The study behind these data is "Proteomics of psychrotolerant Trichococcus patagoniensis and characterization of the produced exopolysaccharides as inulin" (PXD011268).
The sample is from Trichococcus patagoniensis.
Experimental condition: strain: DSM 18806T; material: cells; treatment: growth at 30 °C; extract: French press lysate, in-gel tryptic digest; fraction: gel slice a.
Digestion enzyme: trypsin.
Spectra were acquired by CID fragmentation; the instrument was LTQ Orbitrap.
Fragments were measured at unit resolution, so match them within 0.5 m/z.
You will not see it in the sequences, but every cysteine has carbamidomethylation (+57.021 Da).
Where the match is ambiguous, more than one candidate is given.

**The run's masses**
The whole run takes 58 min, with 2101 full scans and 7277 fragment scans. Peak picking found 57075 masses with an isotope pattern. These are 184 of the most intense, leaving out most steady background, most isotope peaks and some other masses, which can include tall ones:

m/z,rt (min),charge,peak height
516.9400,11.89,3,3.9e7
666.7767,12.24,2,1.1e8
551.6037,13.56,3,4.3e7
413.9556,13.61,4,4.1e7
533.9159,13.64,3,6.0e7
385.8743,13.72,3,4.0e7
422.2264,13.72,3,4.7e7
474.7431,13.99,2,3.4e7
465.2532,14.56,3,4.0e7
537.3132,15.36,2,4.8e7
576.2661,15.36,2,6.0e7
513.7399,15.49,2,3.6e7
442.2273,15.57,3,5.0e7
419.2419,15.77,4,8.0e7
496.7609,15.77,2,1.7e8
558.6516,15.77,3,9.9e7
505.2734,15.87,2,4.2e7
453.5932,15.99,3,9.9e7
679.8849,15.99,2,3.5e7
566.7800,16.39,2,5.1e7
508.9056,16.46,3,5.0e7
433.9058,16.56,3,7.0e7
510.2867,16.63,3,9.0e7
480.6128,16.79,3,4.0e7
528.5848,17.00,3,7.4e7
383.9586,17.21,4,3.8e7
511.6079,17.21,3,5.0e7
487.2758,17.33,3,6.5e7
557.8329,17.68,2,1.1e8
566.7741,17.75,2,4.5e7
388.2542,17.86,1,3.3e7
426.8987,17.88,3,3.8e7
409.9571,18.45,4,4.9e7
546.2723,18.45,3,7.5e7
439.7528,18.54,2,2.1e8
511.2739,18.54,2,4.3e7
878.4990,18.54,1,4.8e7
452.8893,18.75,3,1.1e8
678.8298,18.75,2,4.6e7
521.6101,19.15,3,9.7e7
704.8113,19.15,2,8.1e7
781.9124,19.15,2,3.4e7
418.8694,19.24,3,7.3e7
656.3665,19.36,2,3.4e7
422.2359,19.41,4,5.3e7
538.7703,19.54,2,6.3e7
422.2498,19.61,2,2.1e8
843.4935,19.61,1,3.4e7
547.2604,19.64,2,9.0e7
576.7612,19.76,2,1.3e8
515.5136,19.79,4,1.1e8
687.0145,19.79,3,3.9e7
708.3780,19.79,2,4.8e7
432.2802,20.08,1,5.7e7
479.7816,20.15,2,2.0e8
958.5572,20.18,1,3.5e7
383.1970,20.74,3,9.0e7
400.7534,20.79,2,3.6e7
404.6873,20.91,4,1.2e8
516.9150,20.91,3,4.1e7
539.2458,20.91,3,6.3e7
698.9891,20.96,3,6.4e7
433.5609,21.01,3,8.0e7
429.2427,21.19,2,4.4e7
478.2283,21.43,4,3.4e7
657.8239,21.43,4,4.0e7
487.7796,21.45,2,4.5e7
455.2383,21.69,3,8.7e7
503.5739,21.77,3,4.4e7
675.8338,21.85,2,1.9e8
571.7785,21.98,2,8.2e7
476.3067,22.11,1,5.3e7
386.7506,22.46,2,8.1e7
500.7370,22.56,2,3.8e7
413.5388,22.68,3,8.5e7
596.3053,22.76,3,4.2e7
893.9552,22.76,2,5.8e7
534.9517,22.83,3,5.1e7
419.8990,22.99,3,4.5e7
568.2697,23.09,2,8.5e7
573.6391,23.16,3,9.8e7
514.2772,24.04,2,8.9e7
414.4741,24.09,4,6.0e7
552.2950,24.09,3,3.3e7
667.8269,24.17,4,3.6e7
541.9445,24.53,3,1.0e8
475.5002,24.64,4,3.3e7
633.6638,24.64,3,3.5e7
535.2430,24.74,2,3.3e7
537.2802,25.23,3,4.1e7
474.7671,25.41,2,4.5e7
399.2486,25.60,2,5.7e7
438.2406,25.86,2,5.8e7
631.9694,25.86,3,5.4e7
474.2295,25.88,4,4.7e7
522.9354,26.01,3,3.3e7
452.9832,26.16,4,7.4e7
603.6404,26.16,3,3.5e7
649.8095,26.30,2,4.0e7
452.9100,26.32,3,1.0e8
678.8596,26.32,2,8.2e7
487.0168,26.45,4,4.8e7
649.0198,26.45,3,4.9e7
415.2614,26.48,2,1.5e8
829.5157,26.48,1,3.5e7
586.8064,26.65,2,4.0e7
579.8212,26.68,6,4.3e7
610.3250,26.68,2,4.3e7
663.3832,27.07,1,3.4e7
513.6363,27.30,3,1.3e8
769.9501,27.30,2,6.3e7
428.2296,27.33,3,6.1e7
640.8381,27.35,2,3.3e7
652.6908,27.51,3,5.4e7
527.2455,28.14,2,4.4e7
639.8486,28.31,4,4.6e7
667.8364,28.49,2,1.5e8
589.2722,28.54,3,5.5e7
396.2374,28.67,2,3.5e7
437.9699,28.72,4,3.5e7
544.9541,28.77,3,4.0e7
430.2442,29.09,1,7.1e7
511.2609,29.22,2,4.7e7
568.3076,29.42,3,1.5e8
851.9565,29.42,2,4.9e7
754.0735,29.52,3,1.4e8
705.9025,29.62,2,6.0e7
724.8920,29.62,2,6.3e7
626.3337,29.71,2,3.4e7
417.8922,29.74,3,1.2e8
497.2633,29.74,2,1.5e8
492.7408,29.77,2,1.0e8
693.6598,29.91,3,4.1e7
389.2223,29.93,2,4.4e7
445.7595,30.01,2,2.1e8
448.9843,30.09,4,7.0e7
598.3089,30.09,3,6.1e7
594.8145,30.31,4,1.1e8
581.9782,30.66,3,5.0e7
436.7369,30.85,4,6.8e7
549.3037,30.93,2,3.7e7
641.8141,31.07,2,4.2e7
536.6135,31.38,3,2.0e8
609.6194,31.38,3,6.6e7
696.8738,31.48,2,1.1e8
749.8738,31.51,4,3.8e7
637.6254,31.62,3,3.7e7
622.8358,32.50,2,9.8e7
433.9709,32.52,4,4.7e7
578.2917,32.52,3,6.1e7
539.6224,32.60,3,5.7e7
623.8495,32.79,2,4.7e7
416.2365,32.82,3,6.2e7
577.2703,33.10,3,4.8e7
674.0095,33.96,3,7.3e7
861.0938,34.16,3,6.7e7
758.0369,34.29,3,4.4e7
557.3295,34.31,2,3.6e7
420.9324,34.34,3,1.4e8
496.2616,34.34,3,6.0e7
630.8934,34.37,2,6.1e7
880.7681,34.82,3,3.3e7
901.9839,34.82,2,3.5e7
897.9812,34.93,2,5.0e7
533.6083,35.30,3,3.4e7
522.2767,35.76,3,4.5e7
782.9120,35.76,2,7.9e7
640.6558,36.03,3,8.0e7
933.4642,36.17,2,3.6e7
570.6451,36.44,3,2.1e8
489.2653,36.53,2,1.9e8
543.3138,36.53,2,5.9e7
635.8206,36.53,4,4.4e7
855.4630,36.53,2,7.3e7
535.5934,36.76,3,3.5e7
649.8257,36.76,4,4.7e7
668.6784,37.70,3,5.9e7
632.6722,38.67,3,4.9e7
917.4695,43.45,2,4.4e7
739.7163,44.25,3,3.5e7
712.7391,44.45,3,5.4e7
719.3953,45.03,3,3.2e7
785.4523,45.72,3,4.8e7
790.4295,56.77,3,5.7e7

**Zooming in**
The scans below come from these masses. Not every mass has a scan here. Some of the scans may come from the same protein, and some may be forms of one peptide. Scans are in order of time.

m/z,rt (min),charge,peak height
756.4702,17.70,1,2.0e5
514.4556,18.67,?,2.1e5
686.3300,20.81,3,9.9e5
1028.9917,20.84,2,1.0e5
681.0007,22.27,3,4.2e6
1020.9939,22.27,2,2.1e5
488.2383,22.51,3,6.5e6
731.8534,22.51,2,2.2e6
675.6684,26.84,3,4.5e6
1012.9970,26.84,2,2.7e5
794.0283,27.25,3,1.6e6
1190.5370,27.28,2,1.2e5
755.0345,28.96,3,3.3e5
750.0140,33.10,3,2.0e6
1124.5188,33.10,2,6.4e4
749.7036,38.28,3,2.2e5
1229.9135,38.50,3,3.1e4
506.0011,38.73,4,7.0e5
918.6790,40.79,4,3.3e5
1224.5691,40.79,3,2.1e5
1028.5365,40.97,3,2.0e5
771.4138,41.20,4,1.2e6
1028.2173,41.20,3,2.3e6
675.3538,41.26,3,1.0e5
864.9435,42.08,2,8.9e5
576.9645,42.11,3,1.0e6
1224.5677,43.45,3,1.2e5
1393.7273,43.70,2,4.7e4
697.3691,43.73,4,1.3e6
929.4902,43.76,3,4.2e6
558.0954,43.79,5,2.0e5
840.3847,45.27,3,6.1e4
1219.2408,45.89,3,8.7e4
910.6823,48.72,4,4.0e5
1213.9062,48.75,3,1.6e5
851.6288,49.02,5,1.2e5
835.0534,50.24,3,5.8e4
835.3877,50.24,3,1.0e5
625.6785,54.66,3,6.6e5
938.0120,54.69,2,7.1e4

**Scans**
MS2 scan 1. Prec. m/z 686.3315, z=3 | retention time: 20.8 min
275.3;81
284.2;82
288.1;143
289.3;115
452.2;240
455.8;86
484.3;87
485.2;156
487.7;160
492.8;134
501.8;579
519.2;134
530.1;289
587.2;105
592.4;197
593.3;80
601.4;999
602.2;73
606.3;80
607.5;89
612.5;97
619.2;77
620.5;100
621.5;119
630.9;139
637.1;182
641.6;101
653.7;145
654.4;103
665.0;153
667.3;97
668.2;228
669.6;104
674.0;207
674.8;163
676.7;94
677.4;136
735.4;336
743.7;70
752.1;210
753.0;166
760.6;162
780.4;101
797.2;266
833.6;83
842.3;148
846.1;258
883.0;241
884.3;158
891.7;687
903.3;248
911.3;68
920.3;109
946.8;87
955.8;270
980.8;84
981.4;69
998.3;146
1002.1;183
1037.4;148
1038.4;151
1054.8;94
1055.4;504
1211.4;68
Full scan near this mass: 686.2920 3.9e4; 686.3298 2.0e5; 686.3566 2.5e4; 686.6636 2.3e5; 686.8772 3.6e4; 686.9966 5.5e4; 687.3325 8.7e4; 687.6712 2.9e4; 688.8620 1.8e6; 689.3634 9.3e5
Suggested sequence: DM[Oxidation]QKGQAAGVGNSIM[Oxidation]YVGAK (confidence 0.99)
Identified fragments: 452.2: b9++, 501.8: b10++, 519.2: b4 or y5-H2O, 530.1: b11++, 587.2: b12++, 606.3: y12++, 630.9: b13++, 641.6: y13++, 677.4: y14++, 797.2: y7, 842.3: b16++, 846.1: b8, 883.0: b17-H2O++, 884.3: y8, 891.7: b17++, 903.3: b9, 911.3: b18-H2O++, 920.3: b18++, 955.8: b19++, 981.4: y9-NH3, 998.3: y9, 1055.4: y10, 1211.4: y12

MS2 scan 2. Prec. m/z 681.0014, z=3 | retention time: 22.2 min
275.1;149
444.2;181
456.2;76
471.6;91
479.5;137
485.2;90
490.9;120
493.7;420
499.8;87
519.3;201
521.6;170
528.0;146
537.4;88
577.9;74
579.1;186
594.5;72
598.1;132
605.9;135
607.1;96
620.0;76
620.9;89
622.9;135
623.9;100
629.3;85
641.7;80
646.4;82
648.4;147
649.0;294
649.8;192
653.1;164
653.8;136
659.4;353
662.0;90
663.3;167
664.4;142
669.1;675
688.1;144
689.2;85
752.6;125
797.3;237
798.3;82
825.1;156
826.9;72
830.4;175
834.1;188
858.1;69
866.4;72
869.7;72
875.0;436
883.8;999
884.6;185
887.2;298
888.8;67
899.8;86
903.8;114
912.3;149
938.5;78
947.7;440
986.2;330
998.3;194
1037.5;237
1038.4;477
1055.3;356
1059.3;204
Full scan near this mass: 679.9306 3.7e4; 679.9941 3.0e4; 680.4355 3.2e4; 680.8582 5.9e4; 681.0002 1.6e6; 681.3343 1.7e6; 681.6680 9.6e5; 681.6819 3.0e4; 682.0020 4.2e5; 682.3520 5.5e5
Against scan 1, this peptide measures about 15.99 Da lighter. The peaks in common include scan 1's y7, y9, y10 and y13++. Shifted by that mass, divided by the ion's charge: scan 1's b8 to 830.4, b9 to 887.2, b9++ to 444.2, b10++ to 493.7, b12++ to 579.1.
Suggested sequence: DMQKGQAAGVGNSIM[Oxidation]YVGAK (confidence 0.99)
Identified fragments: 275.1: y3, 444.2: b9++, 493.7: b10++, 499.8: y9++, 528.0: y10++, 577.9: y11++, 579.1: b12++, 622.9: b13++, 641.7: y13++, 688.1: b6, 689.2: b6 13C, 752.6: b15++, 797.3: y7, 798.3: y7 13C, 830.4: b8, 834.1: y17++ or b16++, 866.4: y8-H2O, 875.0: b17-H2O++, 883.8: b17++, 887.2: b9, 888.8: y18-H2O++, 912.3: b18++, 947.7: b19++, 986.2: b10, 998.3: y9, 1055.3: y10

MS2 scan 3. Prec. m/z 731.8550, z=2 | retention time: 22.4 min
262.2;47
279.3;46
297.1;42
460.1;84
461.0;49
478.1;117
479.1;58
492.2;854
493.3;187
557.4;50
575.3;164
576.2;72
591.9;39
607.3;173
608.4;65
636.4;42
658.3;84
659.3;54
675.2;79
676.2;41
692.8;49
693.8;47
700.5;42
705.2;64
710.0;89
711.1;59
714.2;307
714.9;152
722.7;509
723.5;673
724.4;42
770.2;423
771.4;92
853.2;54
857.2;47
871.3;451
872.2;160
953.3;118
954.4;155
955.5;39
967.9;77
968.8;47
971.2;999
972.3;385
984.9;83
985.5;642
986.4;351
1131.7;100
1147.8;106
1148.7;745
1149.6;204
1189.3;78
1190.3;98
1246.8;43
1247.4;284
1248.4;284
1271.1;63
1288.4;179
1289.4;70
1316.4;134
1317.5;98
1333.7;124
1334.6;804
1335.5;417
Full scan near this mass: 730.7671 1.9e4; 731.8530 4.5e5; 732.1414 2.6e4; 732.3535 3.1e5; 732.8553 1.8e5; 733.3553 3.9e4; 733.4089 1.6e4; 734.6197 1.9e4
Suggested sequence: KSVYNTYDSMVR (confidence 0.99)
Identified fragments: 297.1: b3-H2O, 460.1: b4-H2O, 478.1: b4, 492.2: y4, 493.3: y4 13C, 575.3: b5-NH3, 576.2: b5-NH3 13C, 607.3: y5, 608.4: y5 13C, 675.2: b6-H2O, 722.7: p-H2O++, 770.2: y6, 853.2: y7-H2O, 871.3: y7, 872.2: y7 13C, 953.3: b8-H2O, 954.4: b8-NH3, 955.5: b8-NH3 13C, 971.2: b8, 972.3: b8 13C, 985.5: y8, 986.4: y8 13C, 1148.7: y9, 1149.6: y9 13C, 1189.3: b10, 1247.4: y10, 1288.4: b11, 1289.4: b11 13C, 1316.4: y11-H2O, 1317.5: y11-H2O 13C, 1334.6: y11, 1335.5: y11 13C

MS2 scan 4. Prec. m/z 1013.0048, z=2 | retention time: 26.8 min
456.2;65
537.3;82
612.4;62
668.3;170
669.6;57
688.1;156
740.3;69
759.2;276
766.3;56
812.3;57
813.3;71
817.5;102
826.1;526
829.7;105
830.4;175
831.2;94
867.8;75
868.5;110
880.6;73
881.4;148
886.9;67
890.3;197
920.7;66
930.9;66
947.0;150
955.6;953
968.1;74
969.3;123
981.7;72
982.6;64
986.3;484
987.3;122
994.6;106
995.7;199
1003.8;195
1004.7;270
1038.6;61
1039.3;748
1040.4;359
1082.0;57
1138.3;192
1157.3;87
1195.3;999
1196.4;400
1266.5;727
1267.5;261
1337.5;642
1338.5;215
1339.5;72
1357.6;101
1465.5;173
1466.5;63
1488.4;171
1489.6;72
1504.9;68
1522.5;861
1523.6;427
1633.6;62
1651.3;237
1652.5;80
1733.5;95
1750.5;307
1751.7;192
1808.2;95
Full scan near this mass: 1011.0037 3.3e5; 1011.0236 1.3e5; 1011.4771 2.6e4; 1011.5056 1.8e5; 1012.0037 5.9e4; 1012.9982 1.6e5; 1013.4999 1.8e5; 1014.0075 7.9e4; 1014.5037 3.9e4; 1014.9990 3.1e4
Relative to scan 2, the neutral mass is about 15.99 Da lighter. The peaks in common include scan 2's b6, b8 and b10. Moved by the same mass: scan 2's y10 to 1039.3.
Suggested sequence: DMQKGQAAGVGNSIMYVGAK (confidence 0.99)
Identified fragments: 537.3: y5, 668.3: y6, 688.1: b6, 759.2: b7, 812.3: b8-H2O, 813.3: b8-NH3, 826.1: y17++ or b16++, 830.4: b8, 831.2: b8 13C, 868.5: y8, 890.3: y18++, 955.6: y19++, 968.1: b10-H2O, 969.3: b10-NH3, 986.3: b10, 987.3: b10 13C, 1003.8: p-H2O++, 1004.7: p-NH3++, 1039.3: y10, 1040.4: y10 13C, 1138.3: y11, 1157.3: b12, 1195.3: y12, 1196.4: y12 13C, 1266.5: y13, 1267.5: y13 13C, 1337.5: y14, 1338.5: y14 13C, 1357.6: b14, 1465.5: y15, 1466.5: y15 13C, 1488.4: b15, 1489.6: b15 13C, 1522.5: y16, 1523.6: y16 13C, 1651.3: b16, 1733.5: b17-NH3, 1750.5: b17, 1751.7: b17 13C

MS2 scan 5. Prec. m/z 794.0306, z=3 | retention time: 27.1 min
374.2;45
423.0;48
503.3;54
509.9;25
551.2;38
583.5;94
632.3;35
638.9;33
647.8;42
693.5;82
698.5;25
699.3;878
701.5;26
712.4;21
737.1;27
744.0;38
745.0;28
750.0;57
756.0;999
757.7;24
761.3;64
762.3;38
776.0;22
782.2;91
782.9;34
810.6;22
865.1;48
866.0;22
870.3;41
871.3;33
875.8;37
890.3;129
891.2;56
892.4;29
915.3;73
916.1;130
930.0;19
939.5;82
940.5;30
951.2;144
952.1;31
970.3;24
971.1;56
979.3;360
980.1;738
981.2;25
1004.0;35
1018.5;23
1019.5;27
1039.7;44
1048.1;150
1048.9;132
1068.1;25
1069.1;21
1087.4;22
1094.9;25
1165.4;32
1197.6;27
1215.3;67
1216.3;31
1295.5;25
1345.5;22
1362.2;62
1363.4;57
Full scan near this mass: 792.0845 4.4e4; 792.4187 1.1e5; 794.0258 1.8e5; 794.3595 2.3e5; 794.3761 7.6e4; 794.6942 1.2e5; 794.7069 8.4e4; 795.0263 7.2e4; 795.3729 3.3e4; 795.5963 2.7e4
Suggested sequence: DGIHGATFASEEFKEEEEAQR (confidence 0.99)
Identified fragments: 374.2: y3, 423.0: b4, 503.3: y4, 551.2: b6, 583.5: y9++ or b16+++, 632.3: y5, 693.5: b19+++ or y18-NH3+++, 699.3: y18+++, 712.4: y11++, 756.0: y12++, 761.3: y6, 762.3: y6 13C, 782.2: y13-H2O++ or b8-NH3, 870.3: b9, 890.3: y7, 891.2: y7 13C, 915.3: y15++, 939.5: b17++, 951.2: y16++, 979.3: y17++, 1004.0: b18++, 1018.5: y8, 1048.1: y18++, 1165.4: y9, 1215.3: b12, 1216.3: b12 13C

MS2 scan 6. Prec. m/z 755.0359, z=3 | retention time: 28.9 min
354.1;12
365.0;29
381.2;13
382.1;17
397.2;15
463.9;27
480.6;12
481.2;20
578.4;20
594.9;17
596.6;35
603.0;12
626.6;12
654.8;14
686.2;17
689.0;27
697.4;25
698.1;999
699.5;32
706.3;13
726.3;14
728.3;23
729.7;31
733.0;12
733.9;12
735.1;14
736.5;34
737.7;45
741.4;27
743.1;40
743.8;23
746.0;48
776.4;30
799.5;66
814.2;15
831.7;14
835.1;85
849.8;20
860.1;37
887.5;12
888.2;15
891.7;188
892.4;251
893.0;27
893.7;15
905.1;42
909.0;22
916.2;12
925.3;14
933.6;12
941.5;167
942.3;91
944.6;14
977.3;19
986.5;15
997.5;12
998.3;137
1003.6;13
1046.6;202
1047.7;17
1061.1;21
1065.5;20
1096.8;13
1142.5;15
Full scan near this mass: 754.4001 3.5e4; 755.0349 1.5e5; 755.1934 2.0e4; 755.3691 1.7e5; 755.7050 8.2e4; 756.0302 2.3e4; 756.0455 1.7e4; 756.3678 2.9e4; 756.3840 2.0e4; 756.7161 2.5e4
Suggested sequence: GNPLVNAM[Oxidation]CVGLIDQKDM[Oxidation]QK (confidence 0.90)
Identified fragments: 481.2: b5, 578.4: b6-NH3, 596.6: y10++, 698.1: y18+++, 776.4: y6-NH3, 799.5: y13++, 835.1: y14++, 892.4: y15++, 941.5: y16++, 998.3: y17++, 1046.6: y18++

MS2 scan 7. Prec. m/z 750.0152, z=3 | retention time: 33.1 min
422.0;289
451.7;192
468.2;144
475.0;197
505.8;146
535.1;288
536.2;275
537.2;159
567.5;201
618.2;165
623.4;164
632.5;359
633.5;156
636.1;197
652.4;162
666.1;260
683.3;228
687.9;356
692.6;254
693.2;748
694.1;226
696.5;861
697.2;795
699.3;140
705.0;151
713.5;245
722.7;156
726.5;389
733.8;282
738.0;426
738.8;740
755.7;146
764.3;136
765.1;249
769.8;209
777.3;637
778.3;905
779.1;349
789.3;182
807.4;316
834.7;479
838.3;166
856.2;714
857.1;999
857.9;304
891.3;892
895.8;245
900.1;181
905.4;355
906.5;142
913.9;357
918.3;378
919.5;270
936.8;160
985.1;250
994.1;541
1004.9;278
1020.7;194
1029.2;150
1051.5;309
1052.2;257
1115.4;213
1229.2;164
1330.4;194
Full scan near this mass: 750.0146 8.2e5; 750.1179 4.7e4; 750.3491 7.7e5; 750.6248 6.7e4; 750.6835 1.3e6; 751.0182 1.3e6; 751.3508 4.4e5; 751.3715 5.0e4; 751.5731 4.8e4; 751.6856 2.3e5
Suggested sequence: IYREWGLTDEEYGTICDK (confidence 0.99)
Identified fragments: 422.0: y3, 535.1: y4, 623.4: b10-H2O++, 632.5: b10++, 636.1: y5, 693.2: y6, 694.1: y6 13C, 696.5: b11++, 722.7: y12++, 778.3: b12++, 856.2: y7, 857.1: b14++, 913.9: b15++, 918.3: b7, 994.1: b16++, 1051.5: b17++, 1229.2: y10, 1330.4: y11

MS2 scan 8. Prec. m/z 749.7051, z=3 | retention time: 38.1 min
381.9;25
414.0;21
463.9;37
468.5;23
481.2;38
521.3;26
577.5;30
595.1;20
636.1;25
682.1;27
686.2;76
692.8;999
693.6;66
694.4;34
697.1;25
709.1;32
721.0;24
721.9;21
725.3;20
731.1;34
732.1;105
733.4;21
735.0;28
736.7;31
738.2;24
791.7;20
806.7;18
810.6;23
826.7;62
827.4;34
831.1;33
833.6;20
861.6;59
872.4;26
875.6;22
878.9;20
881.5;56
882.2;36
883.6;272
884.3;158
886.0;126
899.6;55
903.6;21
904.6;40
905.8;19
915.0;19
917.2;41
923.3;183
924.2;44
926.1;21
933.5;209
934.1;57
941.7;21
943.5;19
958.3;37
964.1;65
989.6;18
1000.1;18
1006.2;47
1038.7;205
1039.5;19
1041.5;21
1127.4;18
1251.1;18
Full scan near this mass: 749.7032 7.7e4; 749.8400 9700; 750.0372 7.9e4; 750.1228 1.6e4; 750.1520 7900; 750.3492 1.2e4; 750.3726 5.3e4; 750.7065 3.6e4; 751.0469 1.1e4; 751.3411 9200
Compared with scan 6, the neutral mass is about 15.99 Da lighter. Shared peaks include that scan's b5. Moved by the same mass, divided by the ion's charge: scan 6's y16++ to 933.5, y18++ to 1038.7, y18+++ to 692.8.
Suggested sequence: GNPLVNAM[Oxidation]CVGLIDQKDMQK (confidence 0.80); GNPLVNAMCVGLIDQKDM[Oxidation]QK (confidence 0.10)
Too few site-determining ions to place the modification firmly.
Identified fragments, taking the likeliest candidate: 481.2: b5, 521.3: y4, 692.8: y18+++, 883.6: y15++, 933.5: y16++, 1038.7: y18++

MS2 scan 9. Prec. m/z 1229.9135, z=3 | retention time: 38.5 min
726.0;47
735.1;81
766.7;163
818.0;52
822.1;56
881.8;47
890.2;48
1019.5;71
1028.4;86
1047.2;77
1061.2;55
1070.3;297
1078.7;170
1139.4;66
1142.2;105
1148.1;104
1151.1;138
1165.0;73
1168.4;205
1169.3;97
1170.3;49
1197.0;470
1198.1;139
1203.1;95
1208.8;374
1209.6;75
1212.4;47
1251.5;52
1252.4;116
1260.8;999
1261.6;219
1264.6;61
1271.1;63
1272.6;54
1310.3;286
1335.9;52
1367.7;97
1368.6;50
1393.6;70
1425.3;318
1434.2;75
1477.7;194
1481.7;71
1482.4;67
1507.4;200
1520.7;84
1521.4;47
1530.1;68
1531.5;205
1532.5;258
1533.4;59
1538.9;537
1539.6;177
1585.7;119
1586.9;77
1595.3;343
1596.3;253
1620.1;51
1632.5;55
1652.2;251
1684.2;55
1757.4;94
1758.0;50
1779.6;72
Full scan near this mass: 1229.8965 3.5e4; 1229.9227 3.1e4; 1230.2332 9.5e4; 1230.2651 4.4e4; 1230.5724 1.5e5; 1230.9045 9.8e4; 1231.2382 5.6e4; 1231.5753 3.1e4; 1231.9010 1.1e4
Suggested sequence: AGSGLLLNLDDVPQRETEM[Oxidation]TPYEMM[Dioxidation]LSESQER (confidence 0.45); AGSGLLLNLDDVPQRETEM[Oxidation]TPYEM[Dioxidation]MLSESQER (confidence 0.45)
Too few site-determining ions to place the modification firmly.
Identified fragments, taking the likeliest candidate: 735.1: y6, 1019.5: b19-H2O++, 1028.4: b19++, 1078.7: b20++, 1142.2: y9, 1148.1: y18++, 1168.4: b12, 1169.3: b12 13C, 1203.1: y19-H2O++, 1208.8: b22++, 1251.5: y20-H2O++, 1260.8: y20++, 1264.6: b23-H2O++, 1310.3: y21++, 1367.7: y22++, 1393.6: b14, 1425.3: y23++, 1481.7: y24++, 1520.7: b27++, 1531.5: y12, 1532.5: b15-NH3, 1533.4: b15-NH3 13C, 1538.9: y25++, 1595.3: y26++, 1632.5: y13, 1652.2: y27++, 1757.4: b31++, 1779.6: y14

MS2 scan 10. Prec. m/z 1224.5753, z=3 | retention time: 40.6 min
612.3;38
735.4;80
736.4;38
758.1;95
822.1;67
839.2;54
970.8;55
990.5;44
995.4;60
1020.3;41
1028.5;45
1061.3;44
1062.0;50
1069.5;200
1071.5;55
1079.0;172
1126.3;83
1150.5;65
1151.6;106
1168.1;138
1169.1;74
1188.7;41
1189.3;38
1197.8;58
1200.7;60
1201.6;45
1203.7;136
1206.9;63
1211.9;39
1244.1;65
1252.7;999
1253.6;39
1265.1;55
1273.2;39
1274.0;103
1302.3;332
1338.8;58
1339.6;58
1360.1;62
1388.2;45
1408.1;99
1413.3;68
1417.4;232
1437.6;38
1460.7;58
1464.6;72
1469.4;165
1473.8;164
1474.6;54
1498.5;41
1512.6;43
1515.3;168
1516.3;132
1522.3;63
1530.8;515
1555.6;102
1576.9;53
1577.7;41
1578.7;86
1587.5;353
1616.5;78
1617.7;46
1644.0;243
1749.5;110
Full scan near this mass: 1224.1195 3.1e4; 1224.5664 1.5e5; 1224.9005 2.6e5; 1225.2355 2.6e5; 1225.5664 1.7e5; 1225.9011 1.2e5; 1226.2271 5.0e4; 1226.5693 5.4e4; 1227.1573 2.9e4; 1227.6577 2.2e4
Suggested sequence: AGSGLLLNLDDVPQRETEM[Oxidation]TPYEMM[Oxidation]LSESQER (confidence 0.90); AGSGLLLNLDDVPQRETEM[Oxidation]TPYEM[Oxidation]MLSESQER (confidence 0.10)
Too few site-determining ions to place the modification firmly.
Identified fragments, taking the likeliest candidate: 612.3: b7, 758.1: y12++, 839.2: b9, 995.4: y8, 1028.5: b19++, 1062.0: y17++, 1069.5: b11, 1079.0: b20++, 1126.3: y9, 1150.5: b12-H2O, 1151.6: b12-NH3, 1203.7: y19++, 1252.7: y20++, 1274.0: b23++, 1302.3: y21++, 1408.1: y23-H2O++, 1417.4: y23++, 1469.4: b26++, 1473.8: y24++, 1498.5: y12-NH3, 1512.6: b27++, 1515.3: y12, 1516.3: y12 13C, 1530.8: y25++, 1578.7: y26-NH3++ or y26-H2O++, 1587.5: y26++, 1616.5: y13, 1617.7: y13 13C, 1644.0: y27++, 1749.5: b31++

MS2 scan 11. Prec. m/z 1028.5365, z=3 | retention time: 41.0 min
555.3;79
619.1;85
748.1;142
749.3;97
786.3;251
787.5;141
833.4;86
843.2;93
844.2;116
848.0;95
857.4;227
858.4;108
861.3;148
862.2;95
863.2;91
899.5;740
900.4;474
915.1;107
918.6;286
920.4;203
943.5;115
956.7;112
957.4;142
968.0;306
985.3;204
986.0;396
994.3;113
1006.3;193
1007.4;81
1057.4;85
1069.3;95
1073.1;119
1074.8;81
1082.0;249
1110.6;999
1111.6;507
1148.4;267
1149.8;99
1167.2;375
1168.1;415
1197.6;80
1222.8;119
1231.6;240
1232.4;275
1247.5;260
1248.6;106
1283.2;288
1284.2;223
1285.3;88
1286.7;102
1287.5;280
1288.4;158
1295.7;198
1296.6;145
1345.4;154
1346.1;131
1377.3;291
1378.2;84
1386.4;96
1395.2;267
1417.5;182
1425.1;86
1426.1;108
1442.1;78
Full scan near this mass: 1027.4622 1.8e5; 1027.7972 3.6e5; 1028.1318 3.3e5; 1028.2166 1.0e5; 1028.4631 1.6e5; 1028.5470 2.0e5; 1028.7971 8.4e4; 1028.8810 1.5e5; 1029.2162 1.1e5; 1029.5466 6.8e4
Suggested sequence: KFPTTGPQVLQGPGEGAGIVDIGDGQAVVFK as its M+1 isotope (confidence 0.90)
Identified fragments: 833.4: b17++, 857.4: b8, 858.4: b8 13C, 915.1: y19++, 918.6: b19++, 920.4: y9, 943.5: y20++, 968.0: b20++, 1073.1: b22-H2O++, 1082.0: b22++, 1110.6: b23++, 1148.4: y11, 1168.1: b24++, 1197.6: b11, 1247.5: y12, 1248.6: y12 13C, 1345.4: b28++, 1395.2: b29++ or y29-H2O++, 1417.5: y14

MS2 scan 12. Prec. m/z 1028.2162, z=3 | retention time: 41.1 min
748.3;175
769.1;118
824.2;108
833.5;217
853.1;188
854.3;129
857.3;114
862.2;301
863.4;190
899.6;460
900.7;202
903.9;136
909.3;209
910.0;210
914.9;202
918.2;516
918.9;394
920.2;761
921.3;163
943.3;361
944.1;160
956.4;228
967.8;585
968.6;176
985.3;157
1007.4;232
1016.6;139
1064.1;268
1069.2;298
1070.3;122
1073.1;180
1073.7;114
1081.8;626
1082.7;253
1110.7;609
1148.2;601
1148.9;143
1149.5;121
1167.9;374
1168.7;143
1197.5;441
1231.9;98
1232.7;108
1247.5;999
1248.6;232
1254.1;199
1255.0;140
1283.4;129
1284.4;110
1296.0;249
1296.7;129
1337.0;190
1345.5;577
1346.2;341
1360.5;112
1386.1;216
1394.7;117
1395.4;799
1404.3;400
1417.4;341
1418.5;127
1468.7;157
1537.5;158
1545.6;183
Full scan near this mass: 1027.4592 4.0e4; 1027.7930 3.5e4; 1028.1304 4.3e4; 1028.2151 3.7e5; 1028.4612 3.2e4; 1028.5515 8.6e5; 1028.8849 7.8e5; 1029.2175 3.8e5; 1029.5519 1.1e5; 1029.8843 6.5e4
Suggested sequence: KFPTTGPQVLQGPGEGAGIVDIGDGQAVVFK (confidence 0.99)
Identified fragments: 748.3: y7, 769.1: b15++, 833.5: b17++, 857.3: b8, 862.2: b18++, 914.9: y19++, 918.2: b19++, 920.2: y9, 921.3: y9 13C, 943.3: y20++, 956.4: b9, 967.8: b20++, 1007.4: y21++, 1064.1: y22++, 1081.8: b22++, 1110.7: b23++, 1148.2: y11, 1167.9: b24++, 1197.5: b11, 1247.5: y12, 1248.6: y12 13C, 1296.0: b27++ or y27-H2O++, 1345.5: b28++, 1360.5: y13, 1386.1: b29-H2O++, 1395.4: b29++, 1404.3: y29++, 1417.4: y14, 1418.5: y14 13C, 1468.7: b30++ or y30-H2O++, 1537.5: b15, 1545.6: y16

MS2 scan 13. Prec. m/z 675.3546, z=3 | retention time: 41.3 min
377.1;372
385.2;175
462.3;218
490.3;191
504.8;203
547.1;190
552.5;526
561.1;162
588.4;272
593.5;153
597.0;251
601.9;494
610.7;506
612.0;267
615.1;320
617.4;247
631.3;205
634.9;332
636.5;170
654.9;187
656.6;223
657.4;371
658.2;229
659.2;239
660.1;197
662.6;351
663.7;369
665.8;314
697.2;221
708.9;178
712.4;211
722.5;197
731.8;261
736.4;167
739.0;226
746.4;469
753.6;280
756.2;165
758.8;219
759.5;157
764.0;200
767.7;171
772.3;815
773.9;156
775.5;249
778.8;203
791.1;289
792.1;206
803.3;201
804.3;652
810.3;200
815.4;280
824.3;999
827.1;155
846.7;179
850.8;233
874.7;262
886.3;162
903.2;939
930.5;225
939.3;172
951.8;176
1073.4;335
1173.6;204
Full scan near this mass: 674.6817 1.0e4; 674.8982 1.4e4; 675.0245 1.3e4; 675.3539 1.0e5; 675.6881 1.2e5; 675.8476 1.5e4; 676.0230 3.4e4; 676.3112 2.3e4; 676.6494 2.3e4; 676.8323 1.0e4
Suggested sequence: YGKNGNIGFGLVENALTEK (confidence 0.99)
Identified fragments: 377.1: y3, 490.3: y4, 504.8: b10++, 561.1: y5 or b11++, 610.7: y11++ or b12++, 758.8: b15-H2O++, 767.7: b15++, 804.3: y7 or b8, 815.4: b16-H2O++, 824.3: b16++, 874.7: b17++, 886.3: y8-NH3, 903.2: y8, 939.3: b18++, 1073.4: y10

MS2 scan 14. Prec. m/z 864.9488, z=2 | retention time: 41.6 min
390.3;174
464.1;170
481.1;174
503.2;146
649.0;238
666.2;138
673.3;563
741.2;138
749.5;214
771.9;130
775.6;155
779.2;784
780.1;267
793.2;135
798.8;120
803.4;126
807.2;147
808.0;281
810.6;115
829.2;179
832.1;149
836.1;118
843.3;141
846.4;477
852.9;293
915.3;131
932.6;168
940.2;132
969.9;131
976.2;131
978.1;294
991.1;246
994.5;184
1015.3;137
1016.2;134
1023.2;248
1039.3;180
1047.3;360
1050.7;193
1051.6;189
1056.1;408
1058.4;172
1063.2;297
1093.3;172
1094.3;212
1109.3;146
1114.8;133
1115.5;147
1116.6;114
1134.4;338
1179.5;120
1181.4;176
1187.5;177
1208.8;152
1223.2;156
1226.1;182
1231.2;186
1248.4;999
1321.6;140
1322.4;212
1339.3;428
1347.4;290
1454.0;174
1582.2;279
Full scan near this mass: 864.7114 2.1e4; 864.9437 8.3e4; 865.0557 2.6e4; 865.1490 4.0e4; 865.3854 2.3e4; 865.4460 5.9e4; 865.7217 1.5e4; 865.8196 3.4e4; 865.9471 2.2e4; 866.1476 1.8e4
Suggested sequence: GNPLVNAMCVGLIDQK (confidence 0.99)
Identified fragments: 464.1: b5-NH3, 481.1: b5, 503.2: y4, 649.0: b7-NH3, 666.2: b7, 673.3: y6, 779.2: y14++ or b8-H2O, 915.3: y8-NH3, 940.2: b9-NH3, 1056.1: b10, 1063.2: y9, 1134.4: y10, 1248.4: y11, 1322.4: b13-NH3, 1339.3: b13, 1347.4: y12

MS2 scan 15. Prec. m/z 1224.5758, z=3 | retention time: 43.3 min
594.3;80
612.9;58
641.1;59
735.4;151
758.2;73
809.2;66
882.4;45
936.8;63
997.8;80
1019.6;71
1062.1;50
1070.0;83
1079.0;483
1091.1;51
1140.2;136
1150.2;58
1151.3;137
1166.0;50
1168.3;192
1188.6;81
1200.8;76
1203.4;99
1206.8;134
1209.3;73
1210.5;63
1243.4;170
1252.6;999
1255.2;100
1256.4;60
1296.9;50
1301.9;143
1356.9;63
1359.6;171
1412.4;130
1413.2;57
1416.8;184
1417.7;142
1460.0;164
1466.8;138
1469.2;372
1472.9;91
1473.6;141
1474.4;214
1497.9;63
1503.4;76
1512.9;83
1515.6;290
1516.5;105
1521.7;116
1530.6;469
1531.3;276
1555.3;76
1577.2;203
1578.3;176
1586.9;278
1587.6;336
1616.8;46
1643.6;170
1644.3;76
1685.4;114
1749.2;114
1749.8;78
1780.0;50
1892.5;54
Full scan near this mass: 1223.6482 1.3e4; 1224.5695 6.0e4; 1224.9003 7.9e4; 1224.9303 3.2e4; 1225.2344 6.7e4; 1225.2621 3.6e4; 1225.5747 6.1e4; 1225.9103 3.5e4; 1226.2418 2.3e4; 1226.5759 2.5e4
The same precursor as scan 10, but 3 min later. A modification may sit on another residue here, which would move the fragments between the two sites. The peaks in common include scan 10's y13, y17++, y20++, y21++, y24++, y25++, y26++ and y27++.
Suggested sequence: AGSGLLLNLDDVPQRETEM[Oxidation]TPYEM[Oxidation]MLSESQER (confidence 0.60); AGSGLLLNLDDVPQRETEM[Oxidation]TPYEMM[Oxidation]LSESQER (confidence 0.40)
Too few site-determining ions to place the modification firmly.
Identified fragments, taking the likeliest candidate: 594.3: b7-H2O, 735.4: y6, 882.4: y14++, 997.8: y16++, 1019.6: b19-H2O++, 1062.1: y17++, 1070.0: b20-H2O++, 1079.0: b20++, 1140.2: y18++, 1209.3: b22++, 1252.6: y20++, 1301.9: y21++, 1359.6: y22++, 1412.4: b25++, 1416.8: y23++, 1469.2: b26++, 1473.6: y24++, 1512.9: b27++, 1515.6: y12, 1516.5: y12 13C, 1521.7: y25-H2O++ or a15, 1530.6: y25++, 1577.2: b28++, 1587.6: y26++, 1616.8: y13, 1643.6: y27++, 1749.2: b31++, 1780.0: b17

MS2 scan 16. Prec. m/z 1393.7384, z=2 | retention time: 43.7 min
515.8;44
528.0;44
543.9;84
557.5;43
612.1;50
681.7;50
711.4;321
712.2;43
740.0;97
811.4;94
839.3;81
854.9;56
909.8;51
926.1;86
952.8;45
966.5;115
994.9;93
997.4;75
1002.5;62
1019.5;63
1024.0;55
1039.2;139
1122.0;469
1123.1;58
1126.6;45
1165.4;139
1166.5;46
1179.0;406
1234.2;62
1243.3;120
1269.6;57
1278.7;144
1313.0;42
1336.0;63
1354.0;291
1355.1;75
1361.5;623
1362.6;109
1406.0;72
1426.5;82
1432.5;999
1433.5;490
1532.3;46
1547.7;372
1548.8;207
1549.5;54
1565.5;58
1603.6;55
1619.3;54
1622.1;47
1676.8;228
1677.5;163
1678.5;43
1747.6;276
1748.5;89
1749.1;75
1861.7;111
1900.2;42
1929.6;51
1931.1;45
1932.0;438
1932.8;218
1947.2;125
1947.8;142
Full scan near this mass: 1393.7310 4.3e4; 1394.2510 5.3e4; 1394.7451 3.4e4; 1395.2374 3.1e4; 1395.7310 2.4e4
Suggested sequence: MVAELPVDALAEDAPVYYKPTAVPAR (confidence 0.99)
Identified fragments: 543.9: b5, 711.4: y7, 740.0: b7, 839.3: y8, 926.1: b9, 966.5: y18++, 1002.5: y9, 1024.0: y19++, 1039.2: b10, 1122.0: y21++, 1165.4: y10, 1166.5: y10 13C, 1179.0: y22++, 1243.3: y23++, 1269.6: y24-H2O++, 1278.7: y24++, 1361.5: y12, 1362.6: y12 13C, 1432.5: y13, 1433.5: y13 13C, 1547.7: y14, 1548.8: y14 13C, 1603.6: b16-H2O, 1676.8: y15, 1747.6: y16, 1748.5: y16 13C, 1929.6: b18-H2O, 1932.0: y18, 1932.8: y18 13C, 1947.8: b18

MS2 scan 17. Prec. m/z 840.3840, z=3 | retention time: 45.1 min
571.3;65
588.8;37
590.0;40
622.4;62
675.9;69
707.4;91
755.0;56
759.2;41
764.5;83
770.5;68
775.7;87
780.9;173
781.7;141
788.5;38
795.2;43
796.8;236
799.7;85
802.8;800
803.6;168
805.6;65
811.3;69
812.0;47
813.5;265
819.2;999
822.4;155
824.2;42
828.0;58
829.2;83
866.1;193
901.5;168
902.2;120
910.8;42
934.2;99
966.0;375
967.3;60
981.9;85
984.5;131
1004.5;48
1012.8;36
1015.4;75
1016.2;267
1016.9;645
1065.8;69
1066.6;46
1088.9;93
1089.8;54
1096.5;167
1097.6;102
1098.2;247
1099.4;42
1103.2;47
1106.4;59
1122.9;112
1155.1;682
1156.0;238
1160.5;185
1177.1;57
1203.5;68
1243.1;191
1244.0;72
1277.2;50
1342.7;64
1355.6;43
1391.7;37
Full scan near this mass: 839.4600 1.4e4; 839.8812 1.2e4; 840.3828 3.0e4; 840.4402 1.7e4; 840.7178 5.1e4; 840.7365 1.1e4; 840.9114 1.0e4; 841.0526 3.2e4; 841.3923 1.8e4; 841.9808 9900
Suggested sequence: LPNYTEAGLFAVM[Oxidation]WSEHCSYK (confidence 0.99)
Identified fragments: 571.3: b5-H2O, 622.4: y9++, 707.4: y11++, 780.9: y12++, 802.8: y20+++, 805.6: b14++, 866.1: y14++, 901.5: y15++, 966.0: y16++, 981.9: b17++, 1016.9: y17++, 1096.5: y8, 1097.6: y8 13C, 1098.2: y18++, 1155.1: y19++, 1203.5: y20++, 1342.7: y10

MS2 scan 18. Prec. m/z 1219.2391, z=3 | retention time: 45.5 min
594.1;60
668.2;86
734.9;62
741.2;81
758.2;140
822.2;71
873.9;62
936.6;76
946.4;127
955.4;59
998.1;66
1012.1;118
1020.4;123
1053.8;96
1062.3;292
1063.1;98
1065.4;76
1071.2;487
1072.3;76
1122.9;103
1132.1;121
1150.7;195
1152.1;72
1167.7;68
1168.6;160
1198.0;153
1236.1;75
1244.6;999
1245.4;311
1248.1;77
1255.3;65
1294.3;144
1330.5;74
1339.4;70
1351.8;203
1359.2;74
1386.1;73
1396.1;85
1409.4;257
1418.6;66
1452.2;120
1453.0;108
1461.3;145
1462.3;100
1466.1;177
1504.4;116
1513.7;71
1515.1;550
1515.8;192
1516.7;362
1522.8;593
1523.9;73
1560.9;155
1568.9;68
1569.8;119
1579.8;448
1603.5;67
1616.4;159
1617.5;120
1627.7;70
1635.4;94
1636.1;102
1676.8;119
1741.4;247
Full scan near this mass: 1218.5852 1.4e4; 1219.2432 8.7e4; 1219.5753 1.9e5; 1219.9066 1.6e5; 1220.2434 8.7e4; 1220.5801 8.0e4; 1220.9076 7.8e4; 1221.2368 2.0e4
Against scan 10, this peptide measures about 16.01 Da lighter. Shared peaks include scan 10's y12 and y12++. Shifted by that mass, divided by the ion's charge: that scan's b19++ to 1020.4, b20++ to 1071.2, b26++ to 1461.3, b31++ to 1741.4, y20++ to 1244.6.
Suggested sequence: AGSGLLLNLDDVPQRETEMTPYEM[Oxidation]MLSESQER (confidence 0.65); AGSGLLLNLDDVPQRETEMTPYEMM[Oxidation]LSESQER (confidence 0.30)
Too few site-determining ions to place the modification firmly.
Identified fragments, taking the likeliest candidate: 758.2: y12++, 936.6: b10-H2O, 955.4: b18++, 1020.4: b19++, 1062.3: b20-H2O++, 1071.2: b20++, 1132.1: y18++, 1150.7: b12-H2O, 1168.6: b12, 1244.6: y20++, 1294.3: y21++, 1339.4: b24++, 1351.8: y22++, 1409.4: y23++, 1418.6: y11, 1452.2: b26-H2O++, 1461.3: b26++, 1466.1: y24++, 1513.7: y25-H2O++, 1515.8: y12, 1522.8: y25++, 1636.1: y27++, 1676.8: b30++, 1741.4: b31++

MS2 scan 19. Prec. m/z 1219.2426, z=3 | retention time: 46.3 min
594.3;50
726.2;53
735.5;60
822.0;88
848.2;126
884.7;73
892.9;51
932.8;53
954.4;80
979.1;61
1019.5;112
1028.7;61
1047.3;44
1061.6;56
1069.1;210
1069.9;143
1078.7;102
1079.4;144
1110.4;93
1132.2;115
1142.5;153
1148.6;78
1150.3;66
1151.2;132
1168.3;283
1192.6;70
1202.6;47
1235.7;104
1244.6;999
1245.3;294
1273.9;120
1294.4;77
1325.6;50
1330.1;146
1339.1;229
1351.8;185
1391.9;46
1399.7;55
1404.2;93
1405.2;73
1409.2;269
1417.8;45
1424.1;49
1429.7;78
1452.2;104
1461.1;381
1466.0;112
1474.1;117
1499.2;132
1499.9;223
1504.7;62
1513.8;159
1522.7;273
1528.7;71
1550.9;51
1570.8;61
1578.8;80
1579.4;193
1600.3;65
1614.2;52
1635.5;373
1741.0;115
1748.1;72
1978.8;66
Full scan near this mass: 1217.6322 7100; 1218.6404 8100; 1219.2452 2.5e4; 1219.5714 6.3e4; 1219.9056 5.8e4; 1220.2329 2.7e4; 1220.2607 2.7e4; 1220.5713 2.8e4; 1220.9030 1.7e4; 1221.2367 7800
Against scan 10, this peptide measures about 16.00 Da lighter. Recurring here: scan 10's b11, b20++ and b23++. Shifted by that mass, divided by the ion's charge: that scan's b26++ to 1461.1, b27++ to 1504.7, b31++ to 1741.0, y8 to 979.1, y9 to 1110.4.
Suggested sequence: AGSGLLLNLDDVPQRETEM[Oxidation]TPYEMMLSESQER (confidence 0.99)
Identified fragments: 594.3: b7-H2O, 726.2: b8, 848.2: y7, 954.4: b10, 979.1: y8, 1019.5: b19-H2O++, 1069.1: b11, 1069.9: b11 13C, 1079.4: b20++, 1110.4: y9, 1132.2: y18++, 1150.3: b12-H2O, 1168.3: b12, 1244.6: y20++, 1273.9: b23++, 1330.1: b24-H2O++, 1339.1: b24++, 1351.8: y22++, 1404.2: b25++, 1409.2: y23++, 1452.2: b26-H2O++, 1461.1: b26++, 1466.0: y24++, 1499.2: y12, 1504.7: b27++, 1522.7: y25++, 1579.4: y26++, 1635.5: y27++, 1741.0: b31++

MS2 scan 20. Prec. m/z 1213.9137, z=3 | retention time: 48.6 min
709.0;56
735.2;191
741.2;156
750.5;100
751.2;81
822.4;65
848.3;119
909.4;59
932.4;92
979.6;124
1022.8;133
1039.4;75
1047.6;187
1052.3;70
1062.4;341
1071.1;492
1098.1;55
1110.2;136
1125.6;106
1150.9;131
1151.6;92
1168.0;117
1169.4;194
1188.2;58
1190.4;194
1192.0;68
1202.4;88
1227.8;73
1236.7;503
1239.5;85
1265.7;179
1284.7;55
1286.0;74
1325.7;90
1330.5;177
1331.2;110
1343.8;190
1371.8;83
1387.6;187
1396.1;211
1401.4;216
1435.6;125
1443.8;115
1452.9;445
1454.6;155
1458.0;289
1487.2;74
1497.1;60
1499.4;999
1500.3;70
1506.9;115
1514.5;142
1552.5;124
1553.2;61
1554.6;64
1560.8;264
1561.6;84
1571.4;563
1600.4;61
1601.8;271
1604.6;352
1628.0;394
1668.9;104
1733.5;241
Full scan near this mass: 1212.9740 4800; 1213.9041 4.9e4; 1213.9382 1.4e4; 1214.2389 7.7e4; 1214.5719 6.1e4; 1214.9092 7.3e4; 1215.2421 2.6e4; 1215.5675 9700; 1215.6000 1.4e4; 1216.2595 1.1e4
Compared with scan 19, the neutral mass is about 15.99 Da lighter. The peaks in common include scan 19's y7, y8, y9 and y12. Shifted by that mass, divided by the ion's charge: that scan's b20++ to 1071.1, b24++ to 1331.2, b26++ to 1452.9, b27++ to 1497.1, b31++ to 1733.5.
Suggested sequence: AGSGLLLNLDDVPQRETEMTPYEMMLSESQER (confidence 0.99)
Identified fragments: 735.2: y6, 750.5: y12++, 822.4: b9-NH3, 848.3: y7, 979.6: y8, 1052.3: b11-NH3, 1062.4: b20-H2O++ or b20-NH3++, 1071.1: b20++, 1110.2: y9, 1151.6: b12-NH3, 1188.2: y19++, 1190.4: y31+++, 1192.0: b22-H2O++, 1236.7: y20++, 1239.5: y10, 1265.7: b23++ or b13, 1286.0: y21++, 1331.2: b24++, 1343.8: y22++, 1387.6: b25-H2O++, 1401.4: y23++, 1452.9: b26++, 1458.0: y24++, 1497.1: b27++, 1499.4: y12, 1500.3: y12 13C, 1514.5: y25++, 1571.4: y26++, 1600.4: y13, 1604.6: b29++, 1628.0: y27++, 1668.9: b30++, 1733.5: b31++

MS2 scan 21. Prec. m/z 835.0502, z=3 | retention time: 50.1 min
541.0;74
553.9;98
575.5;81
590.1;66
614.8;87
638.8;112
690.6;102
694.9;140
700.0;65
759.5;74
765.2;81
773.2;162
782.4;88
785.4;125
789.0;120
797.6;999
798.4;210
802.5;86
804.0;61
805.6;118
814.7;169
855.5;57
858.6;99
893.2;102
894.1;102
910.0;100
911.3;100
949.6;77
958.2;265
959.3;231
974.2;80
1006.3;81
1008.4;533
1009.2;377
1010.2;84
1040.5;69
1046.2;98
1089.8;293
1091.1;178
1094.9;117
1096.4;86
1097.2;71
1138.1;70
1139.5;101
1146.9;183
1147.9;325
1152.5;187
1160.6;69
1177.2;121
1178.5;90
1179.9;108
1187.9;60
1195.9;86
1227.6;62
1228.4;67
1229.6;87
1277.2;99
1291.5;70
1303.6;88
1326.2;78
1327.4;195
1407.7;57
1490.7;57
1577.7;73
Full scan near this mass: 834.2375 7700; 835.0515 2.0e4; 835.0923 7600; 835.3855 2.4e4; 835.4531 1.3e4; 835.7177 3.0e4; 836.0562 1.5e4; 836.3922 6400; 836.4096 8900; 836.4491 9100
Relative to scan 17, the neutral mass is about 16.00 Da lighter. Shifted by that mass, divided by the ion's charge: scan 17's b17++ to 974.2, y15++ to 893.2, y16++ to 958.2, y18++ to 1089.8, y19++ to 1146.9.
Suggested sequence: LPNYTEAGLFAVMWSEHCSYK (confidence 0.99)
Identified fragments: 553.9: b10++, 638.8: b12++ or y16+++, 700.0: b6-H2O, 789.0: b7, 797.6: b14++ or y20+++, 893.2: y15++, 910.0: y7, 958.2: y16++, 974.2: b17++, 1008.4: y17++, 1089.8: y18++, 1146.9: y19++, 1177.2: b11, 1195.9: y20++, 1326.2: y10, 1407.7: b13

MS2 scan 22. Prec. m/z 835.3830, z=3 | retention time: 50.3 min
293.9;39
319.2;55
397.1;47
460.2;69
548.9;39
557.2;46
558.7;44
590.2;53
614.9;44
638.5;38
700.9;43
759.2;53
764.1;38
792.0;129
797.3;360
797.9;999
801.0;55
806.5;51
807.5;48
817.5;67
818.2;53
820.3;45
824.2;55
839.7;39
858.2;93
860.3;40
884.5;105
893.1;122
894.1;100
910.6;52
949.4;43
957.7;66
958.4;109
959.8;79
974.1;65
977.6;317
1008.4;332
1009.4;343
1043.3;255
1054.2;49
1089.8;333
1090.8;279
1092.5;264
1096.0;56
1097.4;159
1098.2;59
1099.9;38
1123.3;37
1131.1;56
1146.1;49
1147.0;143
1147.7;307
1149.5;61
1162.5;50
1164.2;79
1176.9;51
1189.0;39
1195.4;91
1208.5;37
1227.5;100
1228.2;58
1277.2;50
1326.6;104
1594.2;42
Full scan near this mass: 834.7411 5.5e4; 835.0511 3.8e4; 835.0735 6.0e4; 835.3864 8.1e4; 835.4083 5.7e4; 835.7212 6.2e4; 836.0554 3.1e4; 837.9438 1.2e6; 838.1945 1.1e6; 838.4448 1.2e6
Suggested sequence: LPN[Deamidated]YTEAGLFAVMWSEHCSYK (confidence 0.45); LPNYTEAGLFAVMWSEHCSYK as its M+1 isotope (confidence 0.45)
The 1 Da shift has two readings: isotope or deamidation.
Identified fragments, taking the likeliest candidate: 397.1: y3, 548.9: y8++, 557.2: y4, 797.9: b14++ or y20+++, 858.2: y14++, 884.5: y15-H2O++, 893.1: y15++ or y7-NH3, 910.6: y7, 958.4: y16++, 1008.4: y17++, 1089.8: y18++, 1147.7: y19++, 1227.5: y9, 1326.6: y10

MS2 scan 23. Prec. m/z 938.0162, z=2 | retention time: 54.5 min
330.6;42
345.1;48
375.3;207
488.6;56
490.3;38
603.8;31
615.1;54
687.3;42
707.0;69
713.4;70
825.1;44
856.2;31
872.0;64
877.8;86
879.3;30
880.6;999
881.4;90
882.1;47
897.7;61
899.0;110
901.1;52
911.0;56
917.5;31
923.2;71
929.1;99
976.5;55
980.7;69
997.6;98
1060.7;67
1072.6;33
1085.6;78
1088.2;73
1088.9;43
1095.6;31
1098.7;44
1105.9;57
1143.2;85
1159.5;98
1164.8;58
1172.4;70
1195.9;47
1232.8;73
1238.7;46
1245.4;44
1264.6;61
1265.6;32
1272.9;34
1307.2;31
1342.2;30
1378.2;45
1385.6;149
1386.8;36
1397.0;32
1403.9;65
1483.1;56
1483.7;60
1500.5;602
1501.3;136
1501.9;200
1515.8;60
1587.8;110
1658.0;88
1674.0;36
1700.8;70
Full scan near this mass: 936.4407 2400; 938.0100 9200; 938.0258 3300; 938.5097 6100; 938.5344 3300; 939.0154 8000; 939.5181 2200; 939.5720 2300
Suggested sequence: DIFSMGARPIAILDSLR (confidence 0.99)
Identified fragments: 375.3: y3, 707.0: y13++, 880.6: y16++, 929.1: p-H2O++, 997.6: y9, 1159.5: b11, 1264.6: y12-NH3, 1265.6: y12-NH3 13C, 1385.6: b13, 1386.8: b13 13C, 1483.7: b14-NH3, 1500.5: b14, 1587.8: b15, 1700.8: b16

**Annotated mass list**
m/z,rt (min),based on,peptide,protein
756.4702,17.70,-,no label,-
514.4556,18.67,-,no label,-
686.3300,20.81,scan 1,DM[Oxidation]QKGQAAGVGNSIM[Oxidation]YVGAK,purL
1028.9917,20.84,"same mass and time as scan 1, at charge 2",DM[Oxidation]QKGQAAGVGNSIM[Oxidation]YVGAK,purL
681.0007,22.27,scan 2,DMQKGQAAGVGNSIM[Oxidation]YVGAK,purL
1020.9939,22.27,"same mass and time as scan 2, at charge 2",DMQKGQAAGVGNSIM[Oxidation]YVGAK,purL
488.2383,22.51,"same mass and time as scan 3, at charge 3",KSVYNTYDSMVR,purL
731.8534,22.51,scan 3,KSVYNTYDSMVR,purL
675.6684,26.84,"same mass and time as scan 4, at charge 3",DMQKGQAAGVGNSIMYVGAK,purL
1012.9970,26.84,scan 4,DMQKGQAAGVGNSIMYVGAK,purL
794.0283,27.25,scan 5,DGIHGATFASEEFKEEEEAQR,purL
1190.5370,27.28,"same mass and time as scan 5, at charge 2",DGIHGATFASEEFKEEEEAQR,purL
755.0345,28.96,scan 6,GNPLVNAM[Oxidation]CVGLIDQKDM[Oxidation]QK,purL
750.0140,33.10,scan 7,IYREWGLTDEEYGTICDK,purL
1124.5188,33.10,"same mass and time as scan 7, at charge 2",IYREWGLTDEEYGTICDK,purL
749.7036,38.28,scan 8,GNPLVNAM[Oxidation]CVGLIDQKDMQK (site uncertain),purL
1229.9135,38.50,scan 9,AGSGLLLNLDDVPQRETEM[Oxidation]TPYEMM[Dioxidation]LSESQER (site uncertain),purL
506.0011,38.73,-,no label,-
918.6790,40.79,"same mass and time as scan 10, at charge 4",AGSGLLLNLDDVPQRETEM[Oxidation]TPYEMM[Oxidation]LSESQER (site uncertain),purL
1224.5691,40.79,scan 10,AGSGLLLNLDDVPQRETEM[Oxidation]TPYEMM[Oxidation]LSESQER (site uncertain),purL
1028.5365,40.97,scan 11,KFPTTGPQVLQGPGEGAGIVDIGDGQAVVFK as its M+1 isotope,purL
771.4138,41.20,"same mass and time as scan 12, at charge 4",KFPTTGPQVLQGPGEGAGIVDIGDGQAVVFK,purL
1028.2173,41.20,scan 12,KFPTTGPQVLQGPGEGAGIVDIGDGQAVVFK,purL
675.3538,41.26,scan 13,YGKNGNIGFGLVENALTEK,ade
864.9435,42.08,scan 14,GNPLVNAMCVGLIDQK,purL
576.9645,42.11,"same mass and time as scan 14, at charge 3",GNPLVNAMCVGLIDQK,purL
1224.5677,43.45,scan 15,AGSGLLLNLDDVPQRETEM[Oxidation]TPYEM[Oxidation]MLSESQER (site uncertain),purL
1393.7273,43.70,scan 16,MVAELPVDALAEDAPVYYKPTAVPAR,purL
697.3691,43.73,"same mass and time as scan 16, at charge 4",MVAELPVDALAEDAPVYYKPTAVPAR,purL
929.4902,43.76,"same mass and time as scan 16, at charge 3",MVAELPVDALAEDAPVYYKPTAVPAR,purL
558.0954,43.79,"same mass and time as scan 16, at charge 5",MVAELPVDALAEDAPVYYKPTAVPAR,purL
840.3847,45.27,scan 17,LPNYTEAGLFAVM[Oxidation]WSEHCSYK,purL
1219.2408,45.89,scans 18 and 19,AGSGLLLNLDDVPQRETEM[Oxidation]TPYEMMLSESQER,purL
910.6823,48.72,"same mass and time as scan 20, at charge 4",AGSGLLLNLDDVPQRETEMTPYEMMLSESQER,purL
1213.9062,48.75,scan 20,AGSGLLLNLDDVPQRETEMTPYEMMLSESQER,purL
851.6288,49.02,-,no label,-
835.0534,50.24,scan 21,LPNYTEAGLFAVMWSEHCSYK,purL
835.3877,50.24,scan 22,LPN[Deamidated]YTEAGLFAVMWSEHCSYK (uncertain),purL
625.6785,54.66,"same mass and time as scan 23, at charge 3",DIFSMGARPIAILDSLR,purL
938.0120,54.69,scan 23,DIFSMGARPIAILDSLR,purL

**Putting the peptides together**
- Scans 1, 2, 3, 4, 5, 6, 7, 8, 9, 10, 11, 12, 14, 15, 16, 17, 18, 19, 20, 21, 22 and 23: 11 peptides of Phosphoribosylformylglycinamidine synthase subunit PurL (purL, A0A2T5IIH5). These scans cover residues 16-33, 38-58, 66-96, 122-138, 182-217, 221-241, 292-323, 367-392 and 426-437 of its 742 residues.